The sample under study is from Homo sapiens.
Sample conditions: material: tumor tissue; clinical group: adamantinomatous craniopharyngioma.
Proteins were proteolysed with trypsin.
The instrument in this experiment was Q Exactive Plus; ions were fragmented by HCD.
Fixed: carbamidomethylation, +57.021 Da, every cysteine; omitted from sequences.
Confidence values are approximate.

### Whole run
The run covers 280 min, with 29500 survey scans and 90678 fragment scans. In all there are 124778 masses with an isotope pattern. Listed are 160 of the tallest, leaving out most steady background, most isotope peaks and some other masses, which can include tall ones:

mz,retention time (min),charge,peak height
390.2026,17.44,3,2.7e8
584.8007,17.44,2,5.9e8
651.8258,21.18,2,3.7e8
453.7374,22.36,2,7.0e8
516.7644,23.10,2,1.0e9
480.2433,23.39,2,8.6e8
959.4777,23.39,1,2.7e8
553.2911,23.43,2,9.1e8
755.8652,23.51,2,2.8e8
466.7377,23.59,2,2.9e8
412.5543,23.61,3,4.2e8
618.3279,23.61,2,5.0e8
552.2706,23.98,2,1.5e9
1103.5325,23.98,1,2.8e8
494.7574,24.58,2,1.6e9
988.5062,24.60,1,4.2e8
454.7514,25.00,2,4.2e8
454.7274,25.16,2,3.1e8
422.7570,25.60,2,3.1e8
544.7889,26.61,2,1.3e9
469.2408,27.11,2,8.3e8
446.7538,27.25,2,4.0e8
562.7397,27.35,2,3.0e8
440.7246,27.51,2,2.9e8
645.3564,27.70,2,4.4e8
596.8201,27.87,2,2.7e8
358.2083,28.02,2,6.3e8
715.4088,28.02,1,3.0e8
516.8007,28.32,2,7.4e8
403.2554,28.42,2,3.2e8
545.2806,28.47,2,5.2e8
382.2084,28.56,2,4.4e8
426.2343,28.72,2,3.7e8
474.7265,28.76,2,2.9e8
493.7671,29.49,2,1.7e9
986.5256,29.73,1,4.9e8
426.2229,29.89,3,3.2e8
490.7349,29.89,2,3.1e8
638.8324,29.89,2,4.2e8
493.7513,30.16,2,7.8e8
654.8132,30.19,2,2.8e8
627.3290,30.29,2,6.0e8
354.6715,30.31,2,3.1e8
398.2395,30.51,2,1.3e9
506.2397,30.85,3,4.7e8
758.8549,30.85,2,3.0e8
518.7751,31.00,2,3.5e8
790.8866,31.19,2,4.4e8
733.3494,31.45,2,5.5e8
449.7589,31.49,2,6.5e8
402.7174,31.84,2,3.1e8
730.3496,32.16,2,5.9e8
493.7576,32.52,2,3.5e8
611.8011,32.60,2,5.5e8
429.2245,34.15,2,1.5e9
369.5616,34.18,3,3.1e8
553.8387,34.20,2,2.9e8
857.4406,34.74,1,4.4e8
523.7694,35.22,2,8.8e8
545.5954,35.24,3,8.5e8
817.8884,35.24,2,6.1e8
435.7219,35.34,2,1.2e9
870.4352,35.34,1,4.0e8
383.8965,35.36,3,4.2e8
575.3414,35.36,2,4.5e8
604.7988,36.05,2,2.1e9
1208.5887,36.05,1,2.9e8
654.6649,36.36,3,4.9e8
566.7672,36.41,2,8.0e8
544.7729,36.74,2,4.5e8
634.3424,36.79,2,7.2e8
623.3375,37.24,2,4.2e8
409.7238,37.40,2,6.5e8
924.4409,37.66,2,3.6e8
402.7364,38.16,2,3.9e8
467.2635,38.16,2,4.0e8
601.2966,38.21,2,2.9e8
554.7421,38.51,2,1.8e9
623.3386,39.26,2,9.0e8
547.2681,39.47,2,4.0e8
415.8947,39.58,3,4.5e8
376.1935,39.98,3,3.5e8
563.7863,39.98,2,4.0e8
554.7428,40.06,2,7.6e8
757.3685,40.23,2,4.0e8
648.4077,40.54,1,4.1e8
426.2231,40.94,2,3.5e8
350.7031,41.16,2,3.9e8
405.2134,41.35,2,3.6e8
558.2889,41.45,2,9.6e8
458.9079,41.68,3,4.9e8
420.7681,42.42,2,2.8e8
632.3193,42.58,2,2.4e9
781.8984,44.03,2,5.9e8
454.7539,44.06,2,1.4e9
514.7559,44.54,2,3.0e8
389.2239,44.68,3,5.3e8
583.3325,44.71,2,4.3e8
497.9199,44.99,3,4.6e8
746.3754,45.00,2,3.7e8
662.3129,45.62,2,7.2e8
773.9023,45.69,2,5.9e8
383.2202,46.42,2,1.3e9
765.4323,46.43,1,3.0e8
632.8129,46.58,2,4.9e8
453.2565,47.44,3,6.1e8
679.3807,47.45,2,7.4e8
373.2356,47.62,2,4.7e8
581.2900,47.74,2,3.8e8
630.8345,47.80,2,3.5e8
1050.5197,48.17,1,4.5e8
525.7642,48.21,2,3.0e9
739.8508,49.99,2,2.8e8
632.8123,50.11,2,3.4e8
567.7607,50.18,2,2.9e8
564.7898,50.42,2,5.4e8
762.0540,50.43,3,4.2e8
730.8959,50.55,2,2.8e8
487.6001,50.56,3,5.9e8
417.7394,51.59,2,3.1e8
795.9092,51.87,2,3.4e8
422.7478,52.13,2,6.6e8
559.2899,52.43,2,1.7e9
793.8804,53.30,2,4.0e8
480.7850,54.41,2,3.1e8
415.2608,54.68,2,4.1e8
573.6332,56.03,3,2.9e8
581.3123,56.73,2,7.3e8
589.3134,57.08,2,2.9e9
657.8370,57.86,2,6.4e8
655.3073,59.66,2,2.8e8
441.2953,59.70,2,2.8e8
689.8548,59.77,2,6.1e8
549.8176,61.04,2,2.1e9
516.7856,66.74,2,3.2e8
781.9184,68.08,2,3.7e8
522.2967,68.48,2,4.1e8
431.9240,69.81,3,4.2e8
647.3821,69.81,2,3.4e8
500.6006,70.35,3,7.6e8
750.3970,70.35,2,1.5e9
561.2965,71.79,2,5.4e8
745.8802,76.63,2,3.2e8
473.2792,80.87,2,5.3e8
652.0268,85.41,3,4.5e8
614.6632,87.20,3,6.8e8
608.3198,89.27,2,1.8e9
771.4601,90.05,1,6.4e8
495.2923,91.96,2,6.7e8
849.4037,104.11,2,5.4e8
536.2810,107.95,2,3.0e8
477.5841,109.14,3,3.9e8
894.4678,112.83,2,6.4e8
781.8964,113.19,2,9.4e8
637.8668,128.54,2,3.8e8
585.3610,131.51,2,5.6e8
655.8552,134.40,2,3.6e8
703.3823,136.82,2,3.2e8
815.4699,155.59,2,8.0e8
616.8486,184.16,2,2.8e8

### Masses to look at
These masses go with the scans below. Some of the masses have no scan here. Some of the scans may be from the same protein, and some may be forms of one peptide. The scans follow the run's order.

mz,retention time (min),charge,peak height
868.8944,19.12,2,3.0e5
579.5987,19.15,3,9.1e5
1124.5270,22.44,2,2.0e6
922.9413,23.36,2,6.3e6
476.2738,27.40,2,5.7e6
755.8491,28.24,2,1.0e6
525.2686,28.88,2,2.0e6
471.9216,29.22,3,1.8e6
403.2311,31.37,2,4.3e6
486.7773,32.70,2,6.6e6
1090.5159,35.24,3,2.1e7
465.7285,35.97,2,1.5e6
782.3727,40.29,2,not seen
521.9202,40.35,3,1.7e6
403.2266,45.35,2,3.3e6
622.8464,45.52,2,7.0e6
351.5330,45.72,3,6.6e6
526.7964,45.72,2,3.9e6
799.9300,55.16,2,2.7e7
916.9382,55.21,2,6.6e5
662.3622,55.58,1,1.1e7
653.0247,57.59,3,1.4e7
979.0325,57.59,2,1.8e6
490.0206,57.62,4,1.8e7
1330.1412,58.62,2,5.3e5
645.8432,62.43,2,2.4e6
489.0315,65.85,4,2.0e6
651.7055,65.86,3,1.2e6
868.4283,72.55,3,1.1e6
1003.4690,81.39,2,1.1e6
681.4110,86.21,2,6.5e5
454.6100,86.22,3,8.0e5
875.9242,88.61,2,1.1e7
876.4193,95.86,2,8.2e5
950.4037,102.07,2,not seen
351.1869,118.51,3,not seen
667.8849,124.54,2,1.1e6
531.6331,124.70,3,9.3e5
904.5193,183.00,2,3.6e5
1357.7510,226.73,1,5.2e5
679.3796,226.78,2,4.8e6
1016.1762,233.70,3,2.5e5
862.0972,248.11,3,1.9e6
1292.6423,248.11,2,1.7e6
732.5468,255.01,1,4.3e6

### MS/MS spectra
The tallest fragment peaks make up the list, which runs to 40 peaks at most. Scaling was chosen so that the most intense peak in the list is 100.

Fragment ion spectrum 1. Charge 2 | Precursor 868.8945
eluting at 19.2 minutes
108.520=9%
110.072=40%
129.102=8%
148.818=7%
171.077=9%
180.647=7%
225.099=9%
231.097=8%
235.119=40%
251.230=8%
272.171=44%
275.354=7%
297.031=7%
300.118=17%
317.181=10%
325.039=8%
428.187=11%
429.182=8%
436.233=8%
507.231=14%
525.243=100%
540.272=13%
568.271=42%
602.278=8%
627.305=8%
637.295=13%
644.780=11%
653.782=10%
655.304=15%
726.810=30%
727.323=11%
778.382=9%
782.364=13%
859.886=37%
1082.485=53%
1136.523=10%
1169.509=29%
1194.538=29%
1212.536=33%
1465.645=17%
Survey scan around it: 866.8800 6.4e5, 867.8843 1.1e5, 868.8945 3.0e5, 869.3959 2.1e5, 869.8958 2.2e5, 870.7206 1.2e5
Fragment ions: 428.187 is y4; 525.243 is y5; 1082.485 is y11; 1169.509 is y12; 653.782 is y13++; 231.097 is b2; 568.271 is b5; 655.304 is b6; 1212.536 is b12; 507.231 is y5-H2O; 644.780 is y13-H2O++; 300.118 is b3-H2O; 637.295 is b6-H2O; 1194.538 is b12-H2O; 627.305 is a6; 859.886 is prec-H2O++; 225.099 is int. HS; 235.119 is int. PH; 110.072 is immonium H
Rank 1: ETSLHSPSNTSAPHSQG, probability 90%

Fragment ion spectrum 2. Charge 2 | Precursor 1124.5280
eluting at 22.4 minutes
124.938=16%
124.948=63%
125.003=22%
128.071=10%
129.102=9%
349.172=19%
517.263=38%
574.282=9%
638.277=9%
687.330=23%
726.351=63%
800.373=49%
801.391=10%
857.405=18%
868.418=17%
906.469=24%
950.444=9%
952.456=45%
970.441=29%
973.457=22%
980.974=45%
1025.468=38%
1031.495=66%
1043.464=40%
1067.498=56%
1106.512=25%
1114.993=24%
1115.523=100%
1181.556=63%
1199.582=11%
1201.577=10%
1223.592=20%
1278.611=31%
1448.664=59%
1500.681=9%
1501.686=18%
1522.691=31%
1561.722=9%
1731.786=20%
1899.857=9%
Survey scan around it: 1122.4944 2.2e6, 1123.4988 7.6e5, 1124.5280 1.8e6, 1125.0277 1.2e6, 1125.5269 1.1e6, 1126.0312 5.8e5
Fragment ions: no assignments
Rank 1: no reliable match

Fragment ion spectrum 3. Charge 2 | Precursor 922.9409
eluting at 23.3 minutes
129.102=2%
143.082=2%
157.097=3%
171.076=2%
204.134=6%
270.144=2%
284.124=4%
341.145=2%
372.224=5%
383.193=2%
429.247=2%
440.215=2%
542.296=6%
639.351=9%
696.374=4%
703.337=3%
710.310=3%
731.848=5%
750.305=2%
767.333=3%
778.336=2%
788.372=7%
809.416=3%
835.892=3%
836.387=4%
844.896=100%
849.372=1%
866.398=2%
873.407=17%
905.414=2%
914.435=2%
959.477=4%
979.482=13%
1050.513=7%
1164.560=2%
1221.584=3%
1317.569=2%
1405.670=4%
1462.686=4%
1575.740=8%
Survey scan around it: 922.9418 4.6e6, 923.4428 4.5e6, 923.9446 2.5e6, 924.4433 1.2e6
Fragment ions: 204.134 is y2; 372.224 is y4; 429.247 is y5; 542.296 is y6; 639.351 is y7; 696.374 is y8; 809.416 is y9; 979.482 is y11; 1050.513 is y12; 1164.560 is y13; 1221.584 is y14; 1405.670 is y16; 703.337 is y16++; 1462.686 is y17; 731.848 is y17++; 1575.740 is y18; 788.372 is y18++; 844.896 is y19++; 873.407 is y20++; 157.097 is b2; 270.144 is b3; 383.193 is b4; 440.215 is b5; 866.398 is b10; 835.892 is y19-H2O++; 836.387 is y19-NH3++; 778.336 is b9-NH3; 849.372 is b10-NH3; 905.414 is b11-H2O; 129.102 is a2; 914.435 is prec-NH3++; 143.082 is int. GP[Oxidation]-CO; 171.076 is int. GP[Oxidation]; 284.124 is int. GP[Oxidation]P[Oxidation]; 341.145 is int. GP[Oxidation]P[Oxidation]G
Rank 1: VGP[Oxidation]P[Oxidation]GPSGNAGP[Oxidation]P[Oxidation]GPP[Oxidation]GPAGK, probability 75%

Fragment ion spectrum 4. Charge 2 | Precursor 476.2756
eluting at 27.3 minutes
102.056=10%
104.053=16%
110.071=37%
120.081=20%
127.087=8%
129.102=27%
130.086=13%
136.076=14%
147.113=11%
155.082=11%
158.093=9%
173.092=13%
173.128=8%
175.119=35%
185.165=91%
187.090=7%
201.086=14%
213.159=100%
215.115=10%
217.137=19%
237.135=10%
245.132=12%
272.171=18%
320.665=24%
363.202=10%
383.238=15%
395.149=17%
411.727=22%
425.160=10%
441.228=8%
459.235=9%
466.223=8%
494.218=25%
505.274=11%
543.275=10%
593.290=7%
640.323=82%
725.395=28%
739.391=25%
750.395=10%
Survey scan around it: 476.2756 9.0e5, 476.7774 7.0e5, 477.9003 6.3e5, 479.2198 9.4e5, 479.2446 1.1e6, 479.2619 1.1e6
Fragment ions: 147.113 is y1; 383.238 is y3; 543.275 is y4; 640.323 is y5; 320.665 is y5++; 739.391 is y6; 213.159 is b2; 129.102 is y1-H2O; 130.086 is y1-NH3; 185.165 is a2; 237.135 is int. HV; 395.149 is int. PCH; 494.218 is int. VPCH; 110.071 is immonium H
Rank 1: VLVPCHVK, probability 99%

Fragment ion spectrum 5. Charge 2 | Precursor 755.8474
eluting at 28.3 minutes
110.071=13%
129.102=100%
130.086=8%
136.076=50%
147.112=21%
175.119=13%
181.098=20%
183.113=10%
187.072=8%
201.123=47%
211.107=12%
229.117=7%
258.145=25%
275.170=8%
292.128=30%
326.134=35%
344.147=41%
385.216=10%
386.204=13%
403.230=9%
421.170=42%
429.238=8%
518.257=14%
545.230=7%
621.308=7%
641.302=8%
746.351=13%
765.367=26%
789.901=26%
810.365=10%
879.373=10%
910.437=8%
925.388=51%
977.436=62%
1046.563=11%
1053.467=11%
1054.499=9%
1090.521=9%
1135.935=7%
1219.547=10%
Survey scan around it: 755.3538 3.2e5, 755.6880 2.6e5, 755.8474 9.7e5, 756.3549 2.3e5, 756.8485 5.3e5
Fragment ions: 175.119 is y1; 621.308 is y5; 765.367 is y7; 977.436 is y9; 1090.521 is y10; 292.128 is b2; 421.170 is b3; 110.071 is immonium H; 136.076 is immonium Y
Rank 1: YQELPN[Deamidated]SGPPHDR, probability 98%

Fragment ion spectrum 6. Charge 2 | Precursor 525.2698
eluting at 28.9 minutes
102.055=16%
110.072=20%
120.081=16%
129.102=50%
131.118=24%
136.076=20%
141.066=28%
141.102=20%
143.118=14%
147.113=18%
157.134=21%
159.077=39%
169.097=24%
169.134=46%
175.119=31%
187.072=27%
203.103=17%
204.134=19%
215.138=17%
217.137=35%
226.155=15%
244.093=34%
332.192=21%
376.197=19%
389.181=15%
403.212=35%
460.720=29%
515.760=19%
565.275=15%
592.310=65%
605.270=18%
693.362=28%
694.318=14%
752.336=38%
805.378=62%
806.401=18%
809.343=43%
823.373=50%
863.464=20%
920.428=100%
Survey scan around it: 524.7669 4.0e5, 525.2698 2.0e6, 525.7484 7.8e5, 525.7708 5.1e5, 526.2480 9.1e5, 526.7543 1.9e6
Fragment ions: 147.113 is y1; 204.134 is y2; 332.192 is y3; 592.310 is y5; 693.362 is y6; 863.464 is y8; 187.072 is b2; 244.093 is b3; 129.102 is y1-H2O; 159.077 is a2; 389.181 is int. PYQ; 102.055 is immonium E; 136.076 is immonium Y
Rank 1: GEGLTPYQGK, probability 90%

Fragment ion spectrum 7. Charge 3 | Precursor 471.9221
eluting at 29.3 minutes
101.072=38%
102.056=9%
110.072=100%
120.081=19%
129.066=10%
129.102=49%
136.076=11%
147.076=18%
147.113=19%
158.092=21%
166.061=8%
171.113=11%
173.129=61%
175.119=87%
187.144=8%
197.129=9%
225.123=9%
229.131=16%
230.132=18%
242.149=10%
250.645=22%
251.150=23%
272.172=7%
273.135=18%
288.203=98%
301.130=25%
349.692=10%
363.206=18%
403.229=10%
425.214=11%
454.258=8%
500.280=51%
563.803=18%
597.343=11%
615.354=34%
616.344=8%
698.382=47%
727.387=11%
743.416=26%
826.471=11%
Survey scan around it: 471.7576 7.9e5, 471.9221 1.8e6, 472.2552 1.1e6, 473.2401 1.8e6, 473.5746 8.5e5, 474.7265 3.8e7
Fragment ions: 175.119 is y1; 288.203 is y2; 403.229 is y3; 500.280 is y4; 250.645 is y4++; 698.382 is y6; 349.692 is y6++; 826.471 is y7; 563.803 is y9++; 425.214 is b4; 158.092 is y1-NH3; 147.076 is a2; 251.150 is int. LH; 273.135 is int. HY-CO; 301.130 is int. HY; 110.072 is immonium H; 136.076 is immonium Y
Rank 1: SSLHYKPTPDLR, probability 99%

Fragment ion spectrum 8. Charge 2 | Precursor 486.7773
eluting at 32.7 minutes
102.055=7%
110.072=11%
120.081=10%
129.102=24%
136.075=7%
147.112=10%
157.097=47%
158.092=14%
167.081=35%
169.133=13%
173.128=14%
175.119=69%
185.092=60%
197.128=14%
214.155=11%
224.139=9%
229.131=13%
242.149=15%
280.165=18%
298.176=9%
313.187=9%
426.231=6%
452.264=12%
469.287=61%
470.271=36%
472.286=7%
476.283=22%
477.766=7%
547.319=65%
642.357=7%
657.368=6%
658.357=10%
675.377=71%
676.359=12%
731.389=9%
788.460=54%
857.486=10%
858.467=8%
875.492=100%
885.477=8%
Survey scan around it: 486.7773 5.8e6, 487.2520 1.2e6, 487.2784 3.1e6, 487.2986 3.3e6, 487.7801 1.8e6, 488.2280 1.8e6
Fragment ions: 175.119 is y1; 476.283 is y4; 547.319 is y5; 675.377 is y6; 788.460 is y7; 875.492 is y8; 185.092 is b2; 298.176 is b3; 426.231 is b4; 158.092 is y1-NH3; 657.368 is y6-H2O; 658.357 is y6-NH3; 857.486 is y8-H2O; 858.467 is y8-NH3; 167.081 is b2-H2O; 280.165 is b3-H2O; 157.097 is a2; 477.766 is prec-H2O++; 214.155 is int. LQ-CO; 242.149 is int. LQ; 313.187 is int. LQA
Rank 1: PSLQASTLR, probability 99%

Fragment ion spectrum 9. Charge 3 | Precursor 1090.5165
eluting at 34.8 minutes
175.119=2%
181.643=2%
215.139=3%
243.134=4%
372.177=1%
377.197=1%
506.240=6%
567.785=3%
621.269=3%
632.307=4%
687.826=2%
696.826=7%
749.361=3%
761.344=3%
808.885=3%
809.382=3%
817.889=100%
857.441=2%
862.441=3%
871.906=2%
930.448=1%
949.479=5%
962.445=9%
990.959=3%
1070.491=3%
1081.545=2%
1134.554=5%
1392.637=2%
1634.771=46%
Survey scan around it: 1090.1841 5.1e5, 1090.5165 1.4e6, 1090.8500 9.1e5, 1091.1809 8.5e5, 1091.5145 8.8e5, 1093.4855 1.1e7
Fragment ions: no assignments
Rank 1: not identified

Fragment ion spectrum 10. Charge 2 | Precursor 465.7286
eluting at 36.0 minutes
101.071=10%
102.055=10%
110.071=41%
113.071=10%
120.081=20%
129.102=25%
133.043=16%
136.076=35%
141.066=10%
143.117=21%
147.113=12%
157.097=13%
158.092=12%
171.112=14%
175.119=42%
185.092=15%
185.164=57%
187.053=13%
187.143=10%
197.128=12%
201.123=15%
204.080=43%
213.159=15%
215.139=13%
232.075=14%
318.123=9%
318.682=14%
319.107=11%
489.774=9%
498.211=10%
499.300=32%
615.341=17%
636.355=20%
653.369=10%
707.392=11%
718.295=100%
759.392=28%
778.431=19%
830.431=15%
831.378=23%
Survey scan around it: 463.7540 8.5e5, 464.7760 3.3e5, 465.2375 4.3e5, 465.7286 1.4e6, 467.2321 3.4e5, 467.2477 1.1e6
Fragment ions: 175.119 is y1; 498.211 is y3; 718.295 is y5; 831.378 is y6; 213.159 is b2; 158.092 is y1-NH3; 318.123 is y2-NH3; 185.164 is a2; 133.043 is immonium C(cam); 136.076 is immonium Y
Rank 1: VLGYYCR, probability 95%

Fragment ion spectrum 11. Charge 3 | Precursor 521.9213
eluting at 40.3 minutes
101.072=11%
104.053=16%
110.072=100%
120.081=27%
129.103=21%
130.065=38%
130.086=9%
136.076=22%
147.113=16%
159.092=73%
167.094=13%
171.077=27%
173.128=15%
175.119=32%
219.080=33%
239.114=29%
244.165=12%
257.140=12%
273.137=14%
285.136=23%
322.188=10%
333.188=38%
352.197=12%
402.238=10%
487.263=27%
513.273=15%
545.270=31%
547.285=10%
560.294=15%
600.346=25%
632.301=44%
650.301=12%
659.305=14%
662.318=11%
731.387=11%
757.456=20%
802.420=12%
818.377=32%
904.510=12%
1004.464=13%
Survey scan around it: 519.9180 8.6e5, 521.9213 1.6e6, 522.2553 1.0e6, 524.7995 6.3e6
Fragment ions: 175.119 is y1; 333.188 is y3; 545.270 is y5; 273.137 is y5++; 632.301 is y6; 818.377 is y7; 1004.464 is y8; 239.114 is b2; 352.197 is b3; 560.294 is b5; 322.188 is int. HIA; 110.072 is immonium H; 159.092 is immonium W
Rank 1: THIAHWWSPDGTR, probability 99%

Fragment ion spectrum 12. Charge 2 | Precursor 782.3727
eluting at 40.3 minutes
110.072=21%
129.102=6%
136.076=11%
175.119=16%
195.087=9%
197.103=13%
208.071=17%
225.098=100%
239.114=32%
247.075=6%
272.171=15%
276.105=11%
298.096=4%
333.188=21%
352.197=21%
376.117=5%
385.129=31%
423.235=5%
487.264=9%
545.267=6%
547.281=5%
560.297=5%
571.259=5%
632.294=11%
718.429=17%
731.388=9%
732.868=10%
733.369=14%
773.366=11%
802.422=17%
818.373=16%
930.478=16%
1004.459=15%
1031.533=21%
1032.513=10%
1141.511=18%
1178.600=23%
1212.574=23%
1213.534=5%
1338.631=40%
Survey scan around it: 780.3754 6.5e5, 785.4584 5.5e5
The same neutral mass as scan 11, at another charge and at about the same time. Shared peaks include that scan's b3, b5, y1, y3, y5, y6, y7 and y8.
Fragment ions: 175.119 is y1; 333.188 is y3; 545.267 is y5; 632.294 is y6; 818.373 is y7; 1004.459 is y8; 1141.511 is y9; 571.259 is y9++; 239.114 is b2; 352.197 is b3; 423.235 is b4; 560.297 is b5; 1213.534 is b10-H2O; 773.366 is prec-H2O++; 110.072 is immonium H
Rank 1: THIAHWWSPDGTR, probability 99%

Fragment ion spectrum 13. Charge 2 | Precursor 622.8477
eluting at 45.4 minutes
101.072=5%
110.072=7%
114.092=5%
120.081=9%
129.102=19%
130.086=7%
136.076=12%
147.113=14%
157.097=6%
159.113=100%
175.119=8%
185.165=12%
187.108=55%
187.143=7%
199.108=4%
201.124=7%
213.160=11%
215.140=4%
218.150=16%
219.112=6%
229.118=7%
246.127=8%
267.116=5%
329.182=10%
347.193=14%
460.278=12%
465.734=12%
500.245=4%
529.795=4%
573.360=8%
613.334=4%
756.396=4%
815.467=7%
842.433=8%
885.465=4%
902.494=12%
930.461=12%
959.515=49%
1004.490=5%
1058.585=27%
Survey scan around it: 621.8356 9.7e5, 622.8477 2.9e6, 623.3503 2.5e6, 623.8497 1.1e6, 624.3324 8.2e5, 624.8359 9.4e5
Fragment ions: 147.113 is y1; 218.150 is y2; 347.193 is y3; 460.278 is y4; 573.360 is y5; 815.467 is y7; 902.494 is y8; 959.515 is y9; 1058.585 is y10; 529.795 is y10++; 187.108 is b2; 129.102 is y1-H2O; 130.086 is y1-NH3; 201.124 is y2-NH3; 329.182 is y3-H2O; 885.465 is y8-NH3; 159.113 is a2; 157.097 is int. VG; 101.072 is immonium Q
Rank 1: SVVGSNQLIEAK, probability 99%

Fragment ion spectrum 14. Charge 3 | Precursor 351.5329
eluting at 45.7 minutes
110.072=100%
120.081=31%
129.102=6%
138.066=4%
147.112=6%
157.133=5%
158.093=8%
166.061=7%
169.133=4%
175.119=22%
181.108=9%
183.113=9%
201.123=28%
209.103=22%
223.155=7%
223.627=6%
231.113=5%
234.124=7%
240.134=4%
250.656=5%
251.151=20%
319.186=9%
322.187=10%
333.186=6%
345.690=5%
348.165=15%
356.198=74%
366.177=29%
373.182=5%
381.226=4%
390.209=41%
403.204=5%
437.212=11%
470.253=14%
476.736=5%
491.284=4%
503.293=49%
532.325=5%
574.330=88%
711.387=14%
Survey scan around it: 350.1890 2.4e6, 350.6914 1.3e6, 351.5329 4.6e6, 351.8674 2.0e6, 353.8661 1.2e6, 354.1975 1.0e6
Fragment ions: 175.119 is y1; 333.186 is y3; 390.209 is y4; 503.293 is y5; 574.330 is y6; 711.387 is y7; 356.198 is y7++; 470.253 is y9++; 240.134 is b4++; 158.093 is y1-NH3; 373.182 is y4-NH3; 201.123 is a2; 181.108 is int. HA-CO; 209.103 is int. HA; 223.155 is int. LH-CO; 251.151 is int. LH; 322.187 is int. LHA; 366.177 is int. DLH; 437.212 is int. DLHA; 110.072 is immonium H
Rank 1: LDLHALGSAR, probability 99%

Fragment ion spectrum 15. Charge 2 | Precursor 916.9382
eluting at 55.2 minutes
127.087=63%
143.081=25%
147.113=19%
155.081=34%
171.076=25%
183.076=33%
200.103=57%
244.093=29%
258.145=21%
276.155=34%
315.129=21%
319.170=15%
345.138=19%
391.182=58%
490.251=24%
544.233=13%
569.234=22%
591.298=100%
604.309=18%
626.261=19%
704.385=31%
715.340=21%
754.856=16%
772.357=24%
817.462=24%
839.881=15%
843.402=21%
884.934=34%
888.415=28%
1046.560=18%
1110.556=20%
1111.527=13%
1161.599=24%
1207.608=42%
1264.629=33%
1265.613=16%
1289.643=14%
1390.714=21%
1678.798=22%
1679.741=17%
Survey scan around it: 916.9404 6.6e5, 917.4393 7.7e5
Fragment ions: 319.170 is y3; 715.340 is y7; 772.357 is y8; 843.402 is y9; 1110.556 is y12; 1207.608 is y13; 604.309 is y13++; 1264.629 is y14; 754.856 is y16++; 1678.798 is y18; 839.881 is y18++; 888.415 is y19++; 155.081 is b2; 569.234 is b6; 626.261 is b7; 127.087 is a2; 884.934 is prec-CH4SO++
Rank 1: GPP[Oxidation]GPM[Oxidation]GPPGLAGPP[Oxidation]GESGR, probability 25% or GPP[Oxidation]GP[Oxidation]MGPPGLAGPP[Oxidation]GESGR, probability 10%
The site of the modification is ambiguous.

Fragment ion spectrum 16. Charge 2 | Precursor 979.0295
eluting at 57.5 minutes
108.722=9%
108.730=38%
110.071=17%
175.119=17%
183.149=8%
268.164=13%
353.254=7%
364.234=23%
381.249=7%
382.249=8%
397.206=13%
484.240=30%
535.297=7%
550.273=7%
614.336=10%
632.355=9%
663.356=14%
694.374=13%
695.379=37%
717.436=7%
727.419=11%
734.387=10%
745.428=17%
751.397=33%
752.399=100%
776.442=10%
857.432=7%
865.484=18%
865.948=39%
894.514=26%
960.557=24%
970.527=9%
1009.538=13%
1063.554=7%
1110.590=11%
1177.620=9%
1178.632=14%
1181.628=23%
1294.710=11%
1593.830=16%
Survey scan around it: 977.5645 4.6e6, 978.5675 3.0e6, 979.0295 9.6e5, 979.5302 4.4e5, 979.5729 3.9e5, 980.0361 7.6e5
Fragment ions: 175.119 is y1; 894.514 is y8; 1009.538 is y9; 1110.590 is y10; 1181.628 is y11; 1294.710 is y12; 1593.830 is y15; 865.948 is y16++; 364.234 is b3; 535.297 is b5; 663.356 is b6; 776.442 is b7; 1063.554 is b10; 857.432 is y16-NH3++; 970.527 is prec-NH3++; 110.071 is immonium H
Rank 1: IIHGNQIATN[Deamidated]GVVHVIDR, probability 99%

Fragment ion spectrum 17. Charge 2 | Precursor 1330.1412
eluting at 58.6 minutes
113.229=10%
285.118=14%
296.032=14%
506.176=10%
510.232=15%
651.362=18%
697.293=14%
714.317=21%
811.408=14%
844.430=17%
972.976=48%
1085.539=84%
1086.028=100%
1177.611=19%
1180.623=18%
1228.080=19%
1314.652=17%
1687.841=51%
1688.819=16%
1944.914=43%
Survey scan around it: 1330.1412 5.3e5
Fragment ions: no assignments
Rank 1: no confident match

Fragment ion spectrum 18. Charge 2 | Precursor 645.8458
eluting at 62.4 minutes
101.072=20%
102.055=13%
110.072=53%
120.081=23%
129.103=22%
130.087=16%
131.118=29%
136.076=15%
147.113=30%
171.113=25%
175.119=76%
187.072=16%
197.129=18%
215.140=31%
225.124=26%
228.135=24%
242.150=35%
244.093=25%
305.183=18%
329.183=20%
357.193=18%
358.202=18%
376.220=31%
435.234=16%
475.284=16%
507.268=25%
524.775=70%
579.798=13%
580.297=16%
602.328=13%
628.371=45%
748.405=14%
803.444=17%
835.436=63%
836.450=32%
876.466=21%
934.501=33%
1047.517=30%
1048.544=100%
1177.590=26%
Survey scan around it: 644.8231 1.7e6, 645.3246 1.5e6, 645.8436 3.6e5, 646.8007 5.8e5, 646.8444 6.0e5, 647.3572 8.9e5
Fragment ions: 147.113 is y1; 305.183 is y3; 376.220 is y4; 475.284 is y5; 748.405 is y7; 835.436 is y8; 934.501 is y9; 1177.590 is y12; 171.113 is b2; 228.135 is b3; 129.103 is y1-H2O; 130.087 is y1-NH3; 580.297 is y12-H2O++; 244.093 is int. GGE; 329.183 is int. VAGT; 102.055 is immonium E
Rank 1: LGGEVSCLVAGTK, probability 90%

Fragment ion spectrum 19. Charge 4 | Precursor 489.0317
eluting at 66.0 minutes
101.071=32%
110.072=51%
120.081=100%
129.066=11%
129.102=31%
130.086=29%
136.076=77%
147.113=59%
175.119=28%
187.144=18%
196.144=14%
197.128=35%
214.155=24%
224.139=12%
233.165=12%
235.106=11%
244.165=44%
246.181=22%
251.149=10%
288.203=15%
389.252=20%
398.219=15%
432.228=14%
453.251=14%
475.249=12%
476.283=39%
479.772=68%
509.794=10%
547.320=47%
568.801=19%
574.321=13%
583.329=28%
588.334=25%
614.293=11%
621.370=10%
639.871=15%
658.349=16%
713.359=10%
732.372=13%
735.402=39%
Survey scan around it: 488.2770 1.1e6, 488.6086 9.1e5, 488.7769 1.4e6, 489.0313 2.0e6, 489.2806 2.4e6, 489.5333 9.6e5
Relative to scan 8, the neutral mass is about 980.56 Da heavier. The peaks in common include that scan's y1, y4 and y5.
Fragment ions: 175.119 is y1; 288.203 is y2; 389.252 is y3; 476.283 is y4; 547.320 is y5; 621.370 is y11++; 398.219 is b3; 583.329 is b10++; 639.871 is b11++; 658.349 is y6-NH3; 574.321 is b10-H2O++; 233.165 is a2; 101.071 is immonium Q; 110.072 is immonium H; 120.081 is immonium F
Rank 1: FLHNSILRPSLQASTLR, probability 99%

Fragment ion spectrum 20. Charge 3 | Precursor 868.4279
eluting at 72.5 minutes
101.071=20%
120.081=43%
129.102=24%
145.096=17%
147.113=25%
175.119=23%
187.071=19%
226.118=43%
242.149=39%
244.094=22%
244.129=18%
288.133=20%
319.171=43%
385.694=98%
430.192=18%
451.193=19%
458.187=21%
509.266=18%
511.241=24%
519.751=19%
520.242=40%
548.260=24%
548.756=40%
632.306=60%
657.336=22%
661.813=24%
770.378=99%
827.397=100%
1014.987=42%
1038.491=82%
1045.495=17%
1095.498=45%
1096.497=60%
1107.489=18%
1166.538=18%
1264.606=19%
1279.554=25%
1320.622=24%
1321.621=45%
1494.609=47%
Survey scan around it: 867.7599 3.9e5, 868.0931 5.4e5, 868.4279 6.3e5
Fragment ions: no assignments
Rank 1: unknown

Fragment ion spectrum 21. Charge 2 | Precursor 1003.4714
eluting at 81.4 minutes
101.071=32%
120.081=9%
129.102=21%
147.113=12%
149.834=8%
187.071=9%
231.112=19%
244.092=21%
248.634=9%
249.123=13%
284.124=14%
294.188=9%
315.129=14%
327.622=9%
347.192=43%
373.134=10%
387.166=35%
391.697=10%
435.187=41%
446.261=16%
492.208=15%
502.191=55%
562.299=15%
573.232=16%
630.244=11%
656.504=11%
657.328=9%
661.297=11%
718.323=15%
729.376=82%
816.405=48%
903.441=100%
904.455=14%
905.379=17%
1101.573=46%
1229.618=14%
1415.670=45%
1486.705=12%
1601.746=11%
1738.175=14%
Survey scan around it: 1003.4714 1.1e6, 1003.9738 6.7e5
Fragment ions: 147.113 is y1; 347.192 is y3; 446.261 is y4; 729.376 is y7; 816.405 is y8; 903.441 is y9; 1101.573 is y11; 1229.618 is y12; 1601.746 is y16; 129.102 is y1-H2O; 387.166 is b3-H2O; 502.191 is b4-H2O; 573.232 is b5-H2O; 630.244 is b6-H2O; 249.123 is a2; 187.071 is int. DA; 244.092 is int. QD; 284.124 is int. PAD; 315.129 is int. QDA; 373.134 is int. DAGE; 101.071 is immonium Q; 120.081 is immonium F
Rank 1: EFQDAGEQVVSSPADVAEK, probability 99%

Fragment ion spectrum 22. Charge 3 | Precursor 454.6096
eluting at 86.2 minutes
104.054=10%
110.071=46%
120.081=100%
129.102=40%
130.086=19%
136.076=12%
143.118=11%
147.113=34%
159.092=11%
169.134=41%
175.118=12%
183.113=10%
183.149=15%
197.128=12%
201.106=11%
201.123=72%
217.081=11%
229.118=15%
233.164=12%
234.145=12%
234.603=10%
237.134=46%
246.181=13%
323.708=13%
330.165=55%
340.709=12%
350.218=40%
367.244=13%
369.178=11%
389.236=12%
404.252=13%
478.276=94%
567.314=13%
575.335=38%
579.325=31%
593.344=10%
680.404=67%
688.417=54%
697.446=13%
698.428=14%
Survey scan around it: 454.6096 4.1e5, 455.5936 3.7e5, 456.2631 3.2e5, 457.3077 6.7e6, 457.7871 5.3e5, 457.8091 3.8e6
Fragment ions: 147.113 is y1; 246.181 is y2; 688.417 is y6; 237.134 is b2; 350.218 is b3; 478.276 is b4; 575.335 is b5; 129.102 is y1-H2O; 130.086 is y1-NH3; 330.165 is int. ITD; 110.071 is immonium H
Rank 1: VHIQPVITDLVK, probability 99%

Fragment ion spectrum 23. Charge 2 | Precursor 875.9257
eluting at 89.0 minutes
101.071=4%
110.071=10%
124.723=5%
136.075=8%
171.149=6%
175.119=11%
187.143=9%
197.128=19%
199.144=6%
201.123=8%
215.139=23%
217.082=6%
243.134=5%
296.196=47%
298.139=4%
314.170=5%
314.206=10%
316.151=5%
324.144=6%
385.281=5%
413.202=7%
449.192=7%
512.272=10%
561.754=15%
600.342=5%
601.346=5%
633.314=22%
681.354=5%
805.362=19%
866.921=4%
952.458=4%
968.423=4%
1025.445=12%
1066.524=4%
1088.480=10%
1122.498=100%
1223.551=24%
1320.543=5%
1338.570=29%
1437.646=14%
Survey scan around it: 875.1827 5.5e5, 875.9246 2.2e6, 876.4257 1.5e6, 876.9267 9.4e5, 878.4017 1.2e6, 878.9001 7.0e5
Fragment ions: 175.119 is y1; 449.192 is y3; 633.314 is y5; 805.362 is y7; 968.423 is y8; 1025.445 is y9; 1122.498 is y10; 561.754 is y10++; 1223.551 is y11; 1338.570 is y12; 1437.646 is y13; 215.139 is b2; 314.206 is b3; 197.128 is b2-H2O; 296.196 is b3-H2O; 187.143 is a2; 866.921 is prec-H2O++; 171.149 is int. VV-CO; 199.144 is int. VV; 201.123 is int. TV; 217.082 is int. DT; 298.139 is int. VDT-H2O; 314.170 is int. VVD; 316.151 is int. VDT; 413.202 is int. VDTP; 136.075 is immonium Y
Rank 1: LTVVDTPGYGDAINCR, probability 99%

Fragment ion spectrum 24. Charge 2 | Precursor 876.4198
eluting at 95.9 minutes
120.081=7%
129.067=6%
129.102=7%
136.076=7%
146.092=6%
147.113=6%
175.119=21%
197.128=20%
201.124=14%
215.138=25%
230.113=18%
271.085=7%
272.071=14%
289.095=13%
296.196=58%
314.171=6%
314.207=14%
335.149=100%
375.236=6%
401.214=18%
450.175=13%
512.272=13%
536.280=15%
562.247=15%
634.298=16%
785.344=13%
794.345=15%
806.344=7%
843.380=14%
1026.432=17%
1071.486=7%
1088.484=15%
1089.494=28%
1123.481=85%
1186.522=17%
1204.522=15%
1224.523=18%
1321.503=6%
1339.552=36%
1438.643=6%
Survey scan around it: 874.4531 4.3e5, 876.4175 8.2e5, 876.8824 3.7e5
Compared with scan 23, the neutral mass is about 0.99 Da heavier. Shared peaks include scan 23's b2, b3 and y1. Shifted by that mass: that scan's y3 to 450.175, y5 to 634.298, y7 to 806.344, y9 to 1026.432, y10 to 1123.481.
Fragment ions: 175.119 is y1; 335.149 is y2; 450.175 is y3; 634.298 is y5; 806.344 is y7; 1026.432 is y9; 1123.481 is y10; 562.247 is y10++; 1224.523 is y11; 1339.552 is y12; 1438.643 is y13; 215.138 is b2; 314.207 is b3; 197.128 is b2-H2O; 296.196 is b3-H2O; 201.124 is int. TV; 314.171 is int. VVD; 136.076 is immonium Y
Rank 1: LTVVDTPGYGDAIN[Deamidated]CR, probability 99%

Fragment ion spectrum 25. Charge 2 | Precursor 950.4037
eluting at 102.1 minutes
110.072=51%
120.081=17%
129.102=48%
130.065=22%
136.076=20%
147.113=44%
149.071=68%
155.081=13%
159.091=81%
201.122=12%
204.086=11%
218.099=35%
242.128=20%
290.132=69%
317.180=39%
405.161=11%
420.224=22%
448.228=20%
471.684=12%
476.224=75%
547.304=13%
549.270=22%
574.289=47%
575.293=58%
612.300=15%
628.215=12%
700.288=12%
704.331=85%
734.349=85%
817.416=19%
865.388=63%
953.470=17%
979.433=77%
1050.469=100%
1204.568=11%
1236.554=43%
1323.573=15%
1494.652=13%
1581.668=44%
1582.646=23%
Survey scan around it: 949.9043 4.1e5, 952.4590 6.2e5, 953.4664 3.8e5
Fragment ions: 147.113 is y1; 420.224 is y3; 549.270 is y4; 734.349 is y6; 865.388 is y7; 979.433 is y8; 1050.469 is y9; 1236.554 is y10; 1323.573 is y11; 1494.652 is y13; 1581.668 is y14; 405.161 is b3; 129.102 is y1-H2O; 290.132 is a2; 159.091 is immonium W
Rank 1: WMSGNSWANMGQECIK at M+1, probability 99%

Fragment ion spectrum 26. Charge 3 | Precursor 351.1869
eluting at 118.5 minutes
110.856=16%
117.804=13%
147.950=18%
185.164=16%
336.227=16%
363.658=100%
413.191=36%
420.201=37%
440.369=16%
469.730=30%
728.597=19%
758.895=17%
Fragment ions: 420.201 is y4
Rank 1: SKSEKAGSEK at M+1, probability 50%

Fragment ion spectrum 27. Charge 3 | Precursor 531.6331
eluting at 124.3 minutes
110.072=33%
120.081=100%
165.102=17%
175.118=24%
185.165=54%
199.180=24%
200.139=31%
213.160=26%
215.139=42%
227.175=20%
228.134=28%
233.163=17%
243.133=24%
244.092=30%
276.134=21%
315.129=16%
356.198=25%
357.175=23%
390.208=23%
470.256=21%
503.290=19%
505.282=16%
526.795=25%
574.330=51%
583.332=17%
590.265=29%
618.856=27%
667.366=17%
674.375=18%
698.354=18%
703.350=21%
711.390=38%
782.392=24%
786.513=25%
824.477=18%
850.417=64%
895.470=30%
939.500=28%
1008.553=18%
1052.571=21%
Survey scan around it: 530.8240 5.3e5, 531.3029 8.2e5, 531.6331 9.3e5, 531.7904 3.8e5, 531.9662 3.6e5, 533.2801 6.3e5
Against scan 14, this peptide measures about 540.30 Da heavier. Recurring here: scan 14's y1, y4, y5, y6, y7, y7++ and y9++.
Fragment ions: 175.118 is y1; 390.208 is y4; 503.290 is y5; 574.330 is y6; 711.390 is y7; 356.198 is y7++; 824.477 is y8; 939.500 is y9; 470.256 is y9++; 1052.571 is y10; 526.795 is y10++; 583.332 is y11++; 618.856 is y12++; 228.134 is b2; 357.175 is b3; 674.375 is b13++; 200.139 is a2; 199.180 is int. LL-CO; 227.175 is int. LL; 244.092 is int. NQ[Deamidated]; 315.129 is int. NQ[Deamidated]A; 110.072 is immonium H
Rank 1: LNQ[Deamidated]ALLDLHALGSAR, probability 55% or LNQALLDLHALGSAR at M+1, probability 20% or LN[Deamidated]QALLDLHALGSAR, probability 20%

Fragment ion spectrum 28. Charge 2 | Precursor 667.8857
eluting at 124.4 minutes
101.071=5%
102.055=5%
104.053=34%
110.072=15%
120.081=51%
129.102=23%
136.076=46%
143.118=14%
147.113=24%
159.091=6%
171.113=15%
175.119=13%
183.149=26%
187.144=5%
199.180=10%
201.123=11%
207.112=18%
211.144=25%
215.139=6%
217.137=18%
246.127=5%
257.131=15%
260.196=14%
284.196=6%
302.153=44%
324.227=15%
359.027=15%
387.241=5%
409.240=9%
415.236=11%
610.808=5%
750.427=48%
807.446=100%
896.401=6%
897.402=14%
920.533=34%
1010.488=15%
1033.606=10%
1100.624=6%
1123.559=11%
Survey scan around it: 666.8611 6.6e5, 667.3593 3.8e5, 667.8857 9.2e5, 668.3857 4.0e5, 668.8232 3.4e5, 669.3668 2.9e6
Fragment ions: 175.119 is y1; 750.427 is y8; 807.446 is y9; 920.533 is y10; 1033.606 is y11; 171.113 is b2; 302.153 is b3; 415.236 is b4; 143.118 is a2; 387.241 is a4; 284.196 is int. LLG; 104.053 is immonium M
Rank 1: GLMLLGPGPVAGPR, probability 90%

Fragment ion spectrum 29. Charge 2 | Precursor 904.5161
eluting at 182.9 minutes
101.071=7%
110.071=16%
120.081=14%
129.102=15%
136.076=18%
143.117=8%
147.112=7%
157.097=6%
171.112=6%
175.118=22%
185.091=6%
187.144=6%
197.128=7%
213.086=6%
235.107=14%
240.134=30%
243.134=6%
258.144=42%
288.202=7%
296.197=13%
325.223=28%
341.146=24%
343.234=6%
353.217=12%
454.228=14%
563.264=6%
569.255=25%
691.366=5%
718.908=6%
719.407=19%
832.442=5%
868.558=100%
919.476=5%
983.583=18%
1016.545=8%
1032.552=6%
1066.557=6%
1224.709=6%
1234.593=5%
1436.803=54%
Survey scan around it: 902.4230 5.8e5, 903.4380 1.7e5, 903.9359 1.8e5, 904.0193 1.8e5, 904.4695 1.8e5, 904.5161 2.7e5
Fragment ions: no assignments
Rank 1: not identified

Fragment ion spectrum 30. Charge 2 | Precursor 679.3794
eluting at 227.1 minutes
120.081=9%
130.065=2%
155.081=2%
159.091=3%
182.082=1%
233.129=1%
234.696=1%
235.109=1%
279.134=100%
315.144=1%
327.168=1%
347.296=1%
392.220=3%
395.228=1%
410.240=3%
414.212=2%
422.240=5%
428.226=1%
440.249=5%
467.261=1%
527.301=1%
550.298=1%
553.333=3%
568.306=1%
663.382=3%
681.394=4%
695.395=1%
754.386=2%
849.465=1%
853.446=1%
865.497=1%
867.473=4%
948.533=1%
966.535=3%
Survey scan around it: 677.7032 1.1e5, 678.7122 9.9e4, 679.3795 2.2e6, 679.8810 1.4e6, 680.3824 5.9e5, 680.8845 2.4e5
Fragment ions: 182.082 is y1; 279.134 is y2; 392.220 is y3; 440.249 is b5; 553.333 is b6; 681.394 is b7; 867.473 is b8; 966.535 is b9; 422.240 is b5-H2O; 663.382 is b7-H2O; 849.465 is b8-H2O; 948.533 is b9-H2O; 155.081 is int. GP; 315.144 is int. QW; 327.168 is int. TGPA; 410.240 is int. PALQ; 414.212 is int. QWV; 428.226 is int. LQW; 527.301 is int. LQWV; 159.091 is immonium W
Rank 1: LTGPALQWVIPY, probability 99%

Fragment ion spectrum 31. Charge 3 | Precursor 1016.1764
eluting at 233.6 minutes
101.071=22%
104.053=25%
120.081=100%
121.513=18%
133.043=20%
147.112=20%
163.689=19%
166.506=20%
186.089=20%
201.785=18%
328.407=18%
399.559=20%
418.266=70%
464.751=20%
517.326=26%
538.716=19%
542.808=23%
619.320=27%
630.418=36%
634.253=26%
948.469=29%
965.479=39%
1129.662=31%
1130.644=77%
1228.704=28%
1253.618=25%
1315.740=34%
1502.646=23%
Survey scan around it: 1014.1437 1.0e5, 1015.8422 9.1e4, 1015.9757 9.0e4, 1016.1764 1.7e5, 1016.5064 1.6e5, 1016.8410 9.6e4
Fragment ions: no assignments
Rank 1: unknown

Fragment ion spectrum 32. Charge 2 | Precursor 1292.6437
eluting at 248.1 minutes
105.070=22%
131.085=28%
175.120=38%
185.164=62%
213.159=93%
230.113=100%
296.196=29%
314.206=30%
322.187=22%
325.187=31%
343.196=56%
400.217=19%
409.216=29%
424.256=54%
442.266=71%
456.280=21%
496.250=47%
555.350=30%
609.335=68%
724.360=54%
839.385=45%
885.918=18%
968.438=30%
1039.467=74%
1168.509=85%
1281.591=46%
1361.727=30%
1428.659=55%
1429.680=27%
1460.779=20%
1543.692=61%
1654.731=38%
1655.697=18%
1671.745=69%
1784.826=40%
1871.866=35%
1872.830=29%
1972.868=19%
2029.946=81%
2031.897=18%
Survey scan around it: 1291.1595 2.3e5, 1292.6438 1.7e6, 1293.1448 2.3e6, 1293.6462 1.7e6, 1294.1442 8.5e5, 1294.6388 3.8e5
Fragment ions: 175.120 is y1; 322.187 is y2; 409.216 is y3; 496.250 is y4; 609.335 is y5; 724.360 is y6; 839.385 is y7; 968.438 is y8; 1039.467 is y9; 1168.509 is y10; 1281.591 is y11; 1428.659 is y12; 1543.692 is y13; 1671.745 is y14; 1784.826 is y15; 1871.866 is y16; 2029.946 is y18; 213.159 is b2; 314.206 is b3; 442.266 is b4; 555.350 is b5; 1654.731 is y14-NH3; 296.196 is b3-H2O; 424.256 is b4-H2O; 185.164 is a2; 230.113 is int. TQ; 325.187 is int. LTQ-H2O; 343.196 is int. LTQ; 400.217 is int. TQIG; 456.280 is int. LTQI
Rank 1: VLTQIGTSIQDFIEAEDDLSSFR, probability 99%

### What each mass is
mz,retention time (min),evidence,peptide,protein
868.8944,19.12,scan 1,ETSLHSPSNTSAPHSQG,SYPL1
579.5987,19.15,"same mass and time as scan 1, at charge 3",ETSLHSPSNTSAPHSQG,SYPL1
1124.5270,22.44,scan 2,unknown,-
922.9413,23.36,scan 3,VGP[Oxidation]P[Oxidation]GPSGNAGP[Oxidation]P[Oxidation]GPP[Oxidation]GPAGK (uncertain),"COL1A1, if the peptide is right"
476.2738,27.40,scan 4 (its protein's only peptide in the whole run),VLVPCHVK,NICN1 (rests on one peptide)
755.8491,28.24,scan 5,YQELPN[Deamidated]SGPPHDR,EIF2AK2
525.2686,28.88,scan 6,GEGLTPYQGK,ZCCHC24
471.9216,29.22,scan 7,SSLHYKPTPDLR,ADGRG1
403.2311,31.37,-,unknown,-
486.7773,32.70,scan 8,PSLQASTLR,GGT5
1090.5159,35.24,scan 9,unknown,-
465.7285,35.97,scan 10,VLGYYCR,ZCCHC24
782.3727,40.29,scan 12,THIAHWWSPDGTR,DPP6
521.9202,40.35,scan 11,THIAHWWSPDGTR,DPP6
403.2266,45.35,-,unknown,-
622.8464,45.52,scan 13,SVVGSNQLIEAK,SEPTIN2
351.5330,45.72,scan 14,LDLHALGSAR,FTL
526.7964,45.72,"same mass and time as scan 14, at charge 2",LDLHALGSAR,FTL
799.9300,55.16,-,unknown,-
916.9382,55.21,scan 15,GPP[Oxidation]GPM[Oxidation]GPPGLAGPP[Oxidation]GESGR (only a guess),"COL1A1, if the peptide is right"
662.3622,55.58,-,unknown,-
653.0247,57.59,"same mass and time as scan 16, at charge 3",IIHGNQIATN[Deamidated]GVVHVIDR,POSTN
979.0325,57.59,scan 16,IIHGNQIATN[Deamidated]GVVHVIDR,POSTN
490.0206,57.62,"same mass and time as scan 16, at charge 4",IIHGNQIATN[Deamidated]GVVHVIDR,POSTN
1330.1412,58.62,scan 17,unknown,-
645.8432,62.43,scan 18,LGGEVSCLVAGTK,ETFA
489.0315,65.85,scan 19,FLHNSILRPSLQASTLR,GGT5
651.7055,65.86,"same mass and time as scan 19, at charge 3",FLHNSILRPSLQASTLR,GGT5
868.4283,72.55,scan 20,unknown,-
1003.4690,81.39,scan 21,EFQDAGEQVVSSPADVAEK,HIBADH
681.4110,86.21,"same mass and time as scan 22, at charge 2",VHIQPVITDLVK,HEMK2
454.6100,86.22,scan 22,VHIQPVITDLVK,HEMK2
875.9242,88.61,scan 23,LTVVDTPGYGDAINCR,SEPTIN2
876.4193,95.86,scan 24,LTVVDTPGYGDAIN[Deamidated]CR,SEPTIN2
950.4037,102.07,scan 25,WMSGNSWANMGQECIK at M+1,ZCCHC24
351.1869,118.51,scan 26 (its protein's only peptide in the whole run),SKSEKAGSEK at M+1 (only a guess),"ANK3, if the peptide is right (rests on one peptide)"
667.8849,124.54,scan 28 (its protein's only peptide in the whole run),GLMLLGPGPVAGPR,CASC2 (rests on one peptide)
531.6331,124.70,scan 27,LNQ[Deamidated]ALLDLHALGSAR (modification uncertain),FTL
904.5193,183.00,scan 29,unknown,-
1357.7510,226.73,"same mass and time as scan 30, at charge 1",LTGPALQWVIPY,RTL8C (or a close relative)
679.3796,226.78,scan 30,LTGPALQWVIPY,RTL8C (or a close relative)
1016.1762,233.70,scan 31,unknown,-
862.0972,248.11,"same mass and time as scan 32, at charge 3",VLTQIGTSIQDFIEAEDDLSSFR,POSTN
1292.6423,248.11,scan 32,VLTQIGTSIQDFIEAEDDLSSFR,POSTN
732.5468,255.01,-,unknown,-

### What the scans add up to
- Scans 6, 10 and 25: 3 peptides of Zinc finger CCHC domain-containing protein 24 (ZCCHC24, Q8N2G6). These scans cover residues 154-163, 179-194 and 232-238 of its 241 residues.
- Scans 8 and 19: 2 peptides of Glutathione hydrolase 5 proenzyme (GGT5, P36269). These scans cover residues 183-199 of its 586 residues.
- Scans 13, 23 and 24: 2 peptides of Septin-2 (SEPTIN2, Q15019). These scans cover residues 97-112 and 238-249 of its 361 residues.
- Scans 14 and 27: 2 peptides of Ferritin light chain (FTL, P02792). These scans cover residues 107-121 of its 175 residues.
- Scans 16 and 32: 2 peptides of Periostin (POSTN, Q15063). These scans cover residues 211-251 of its 836 residues.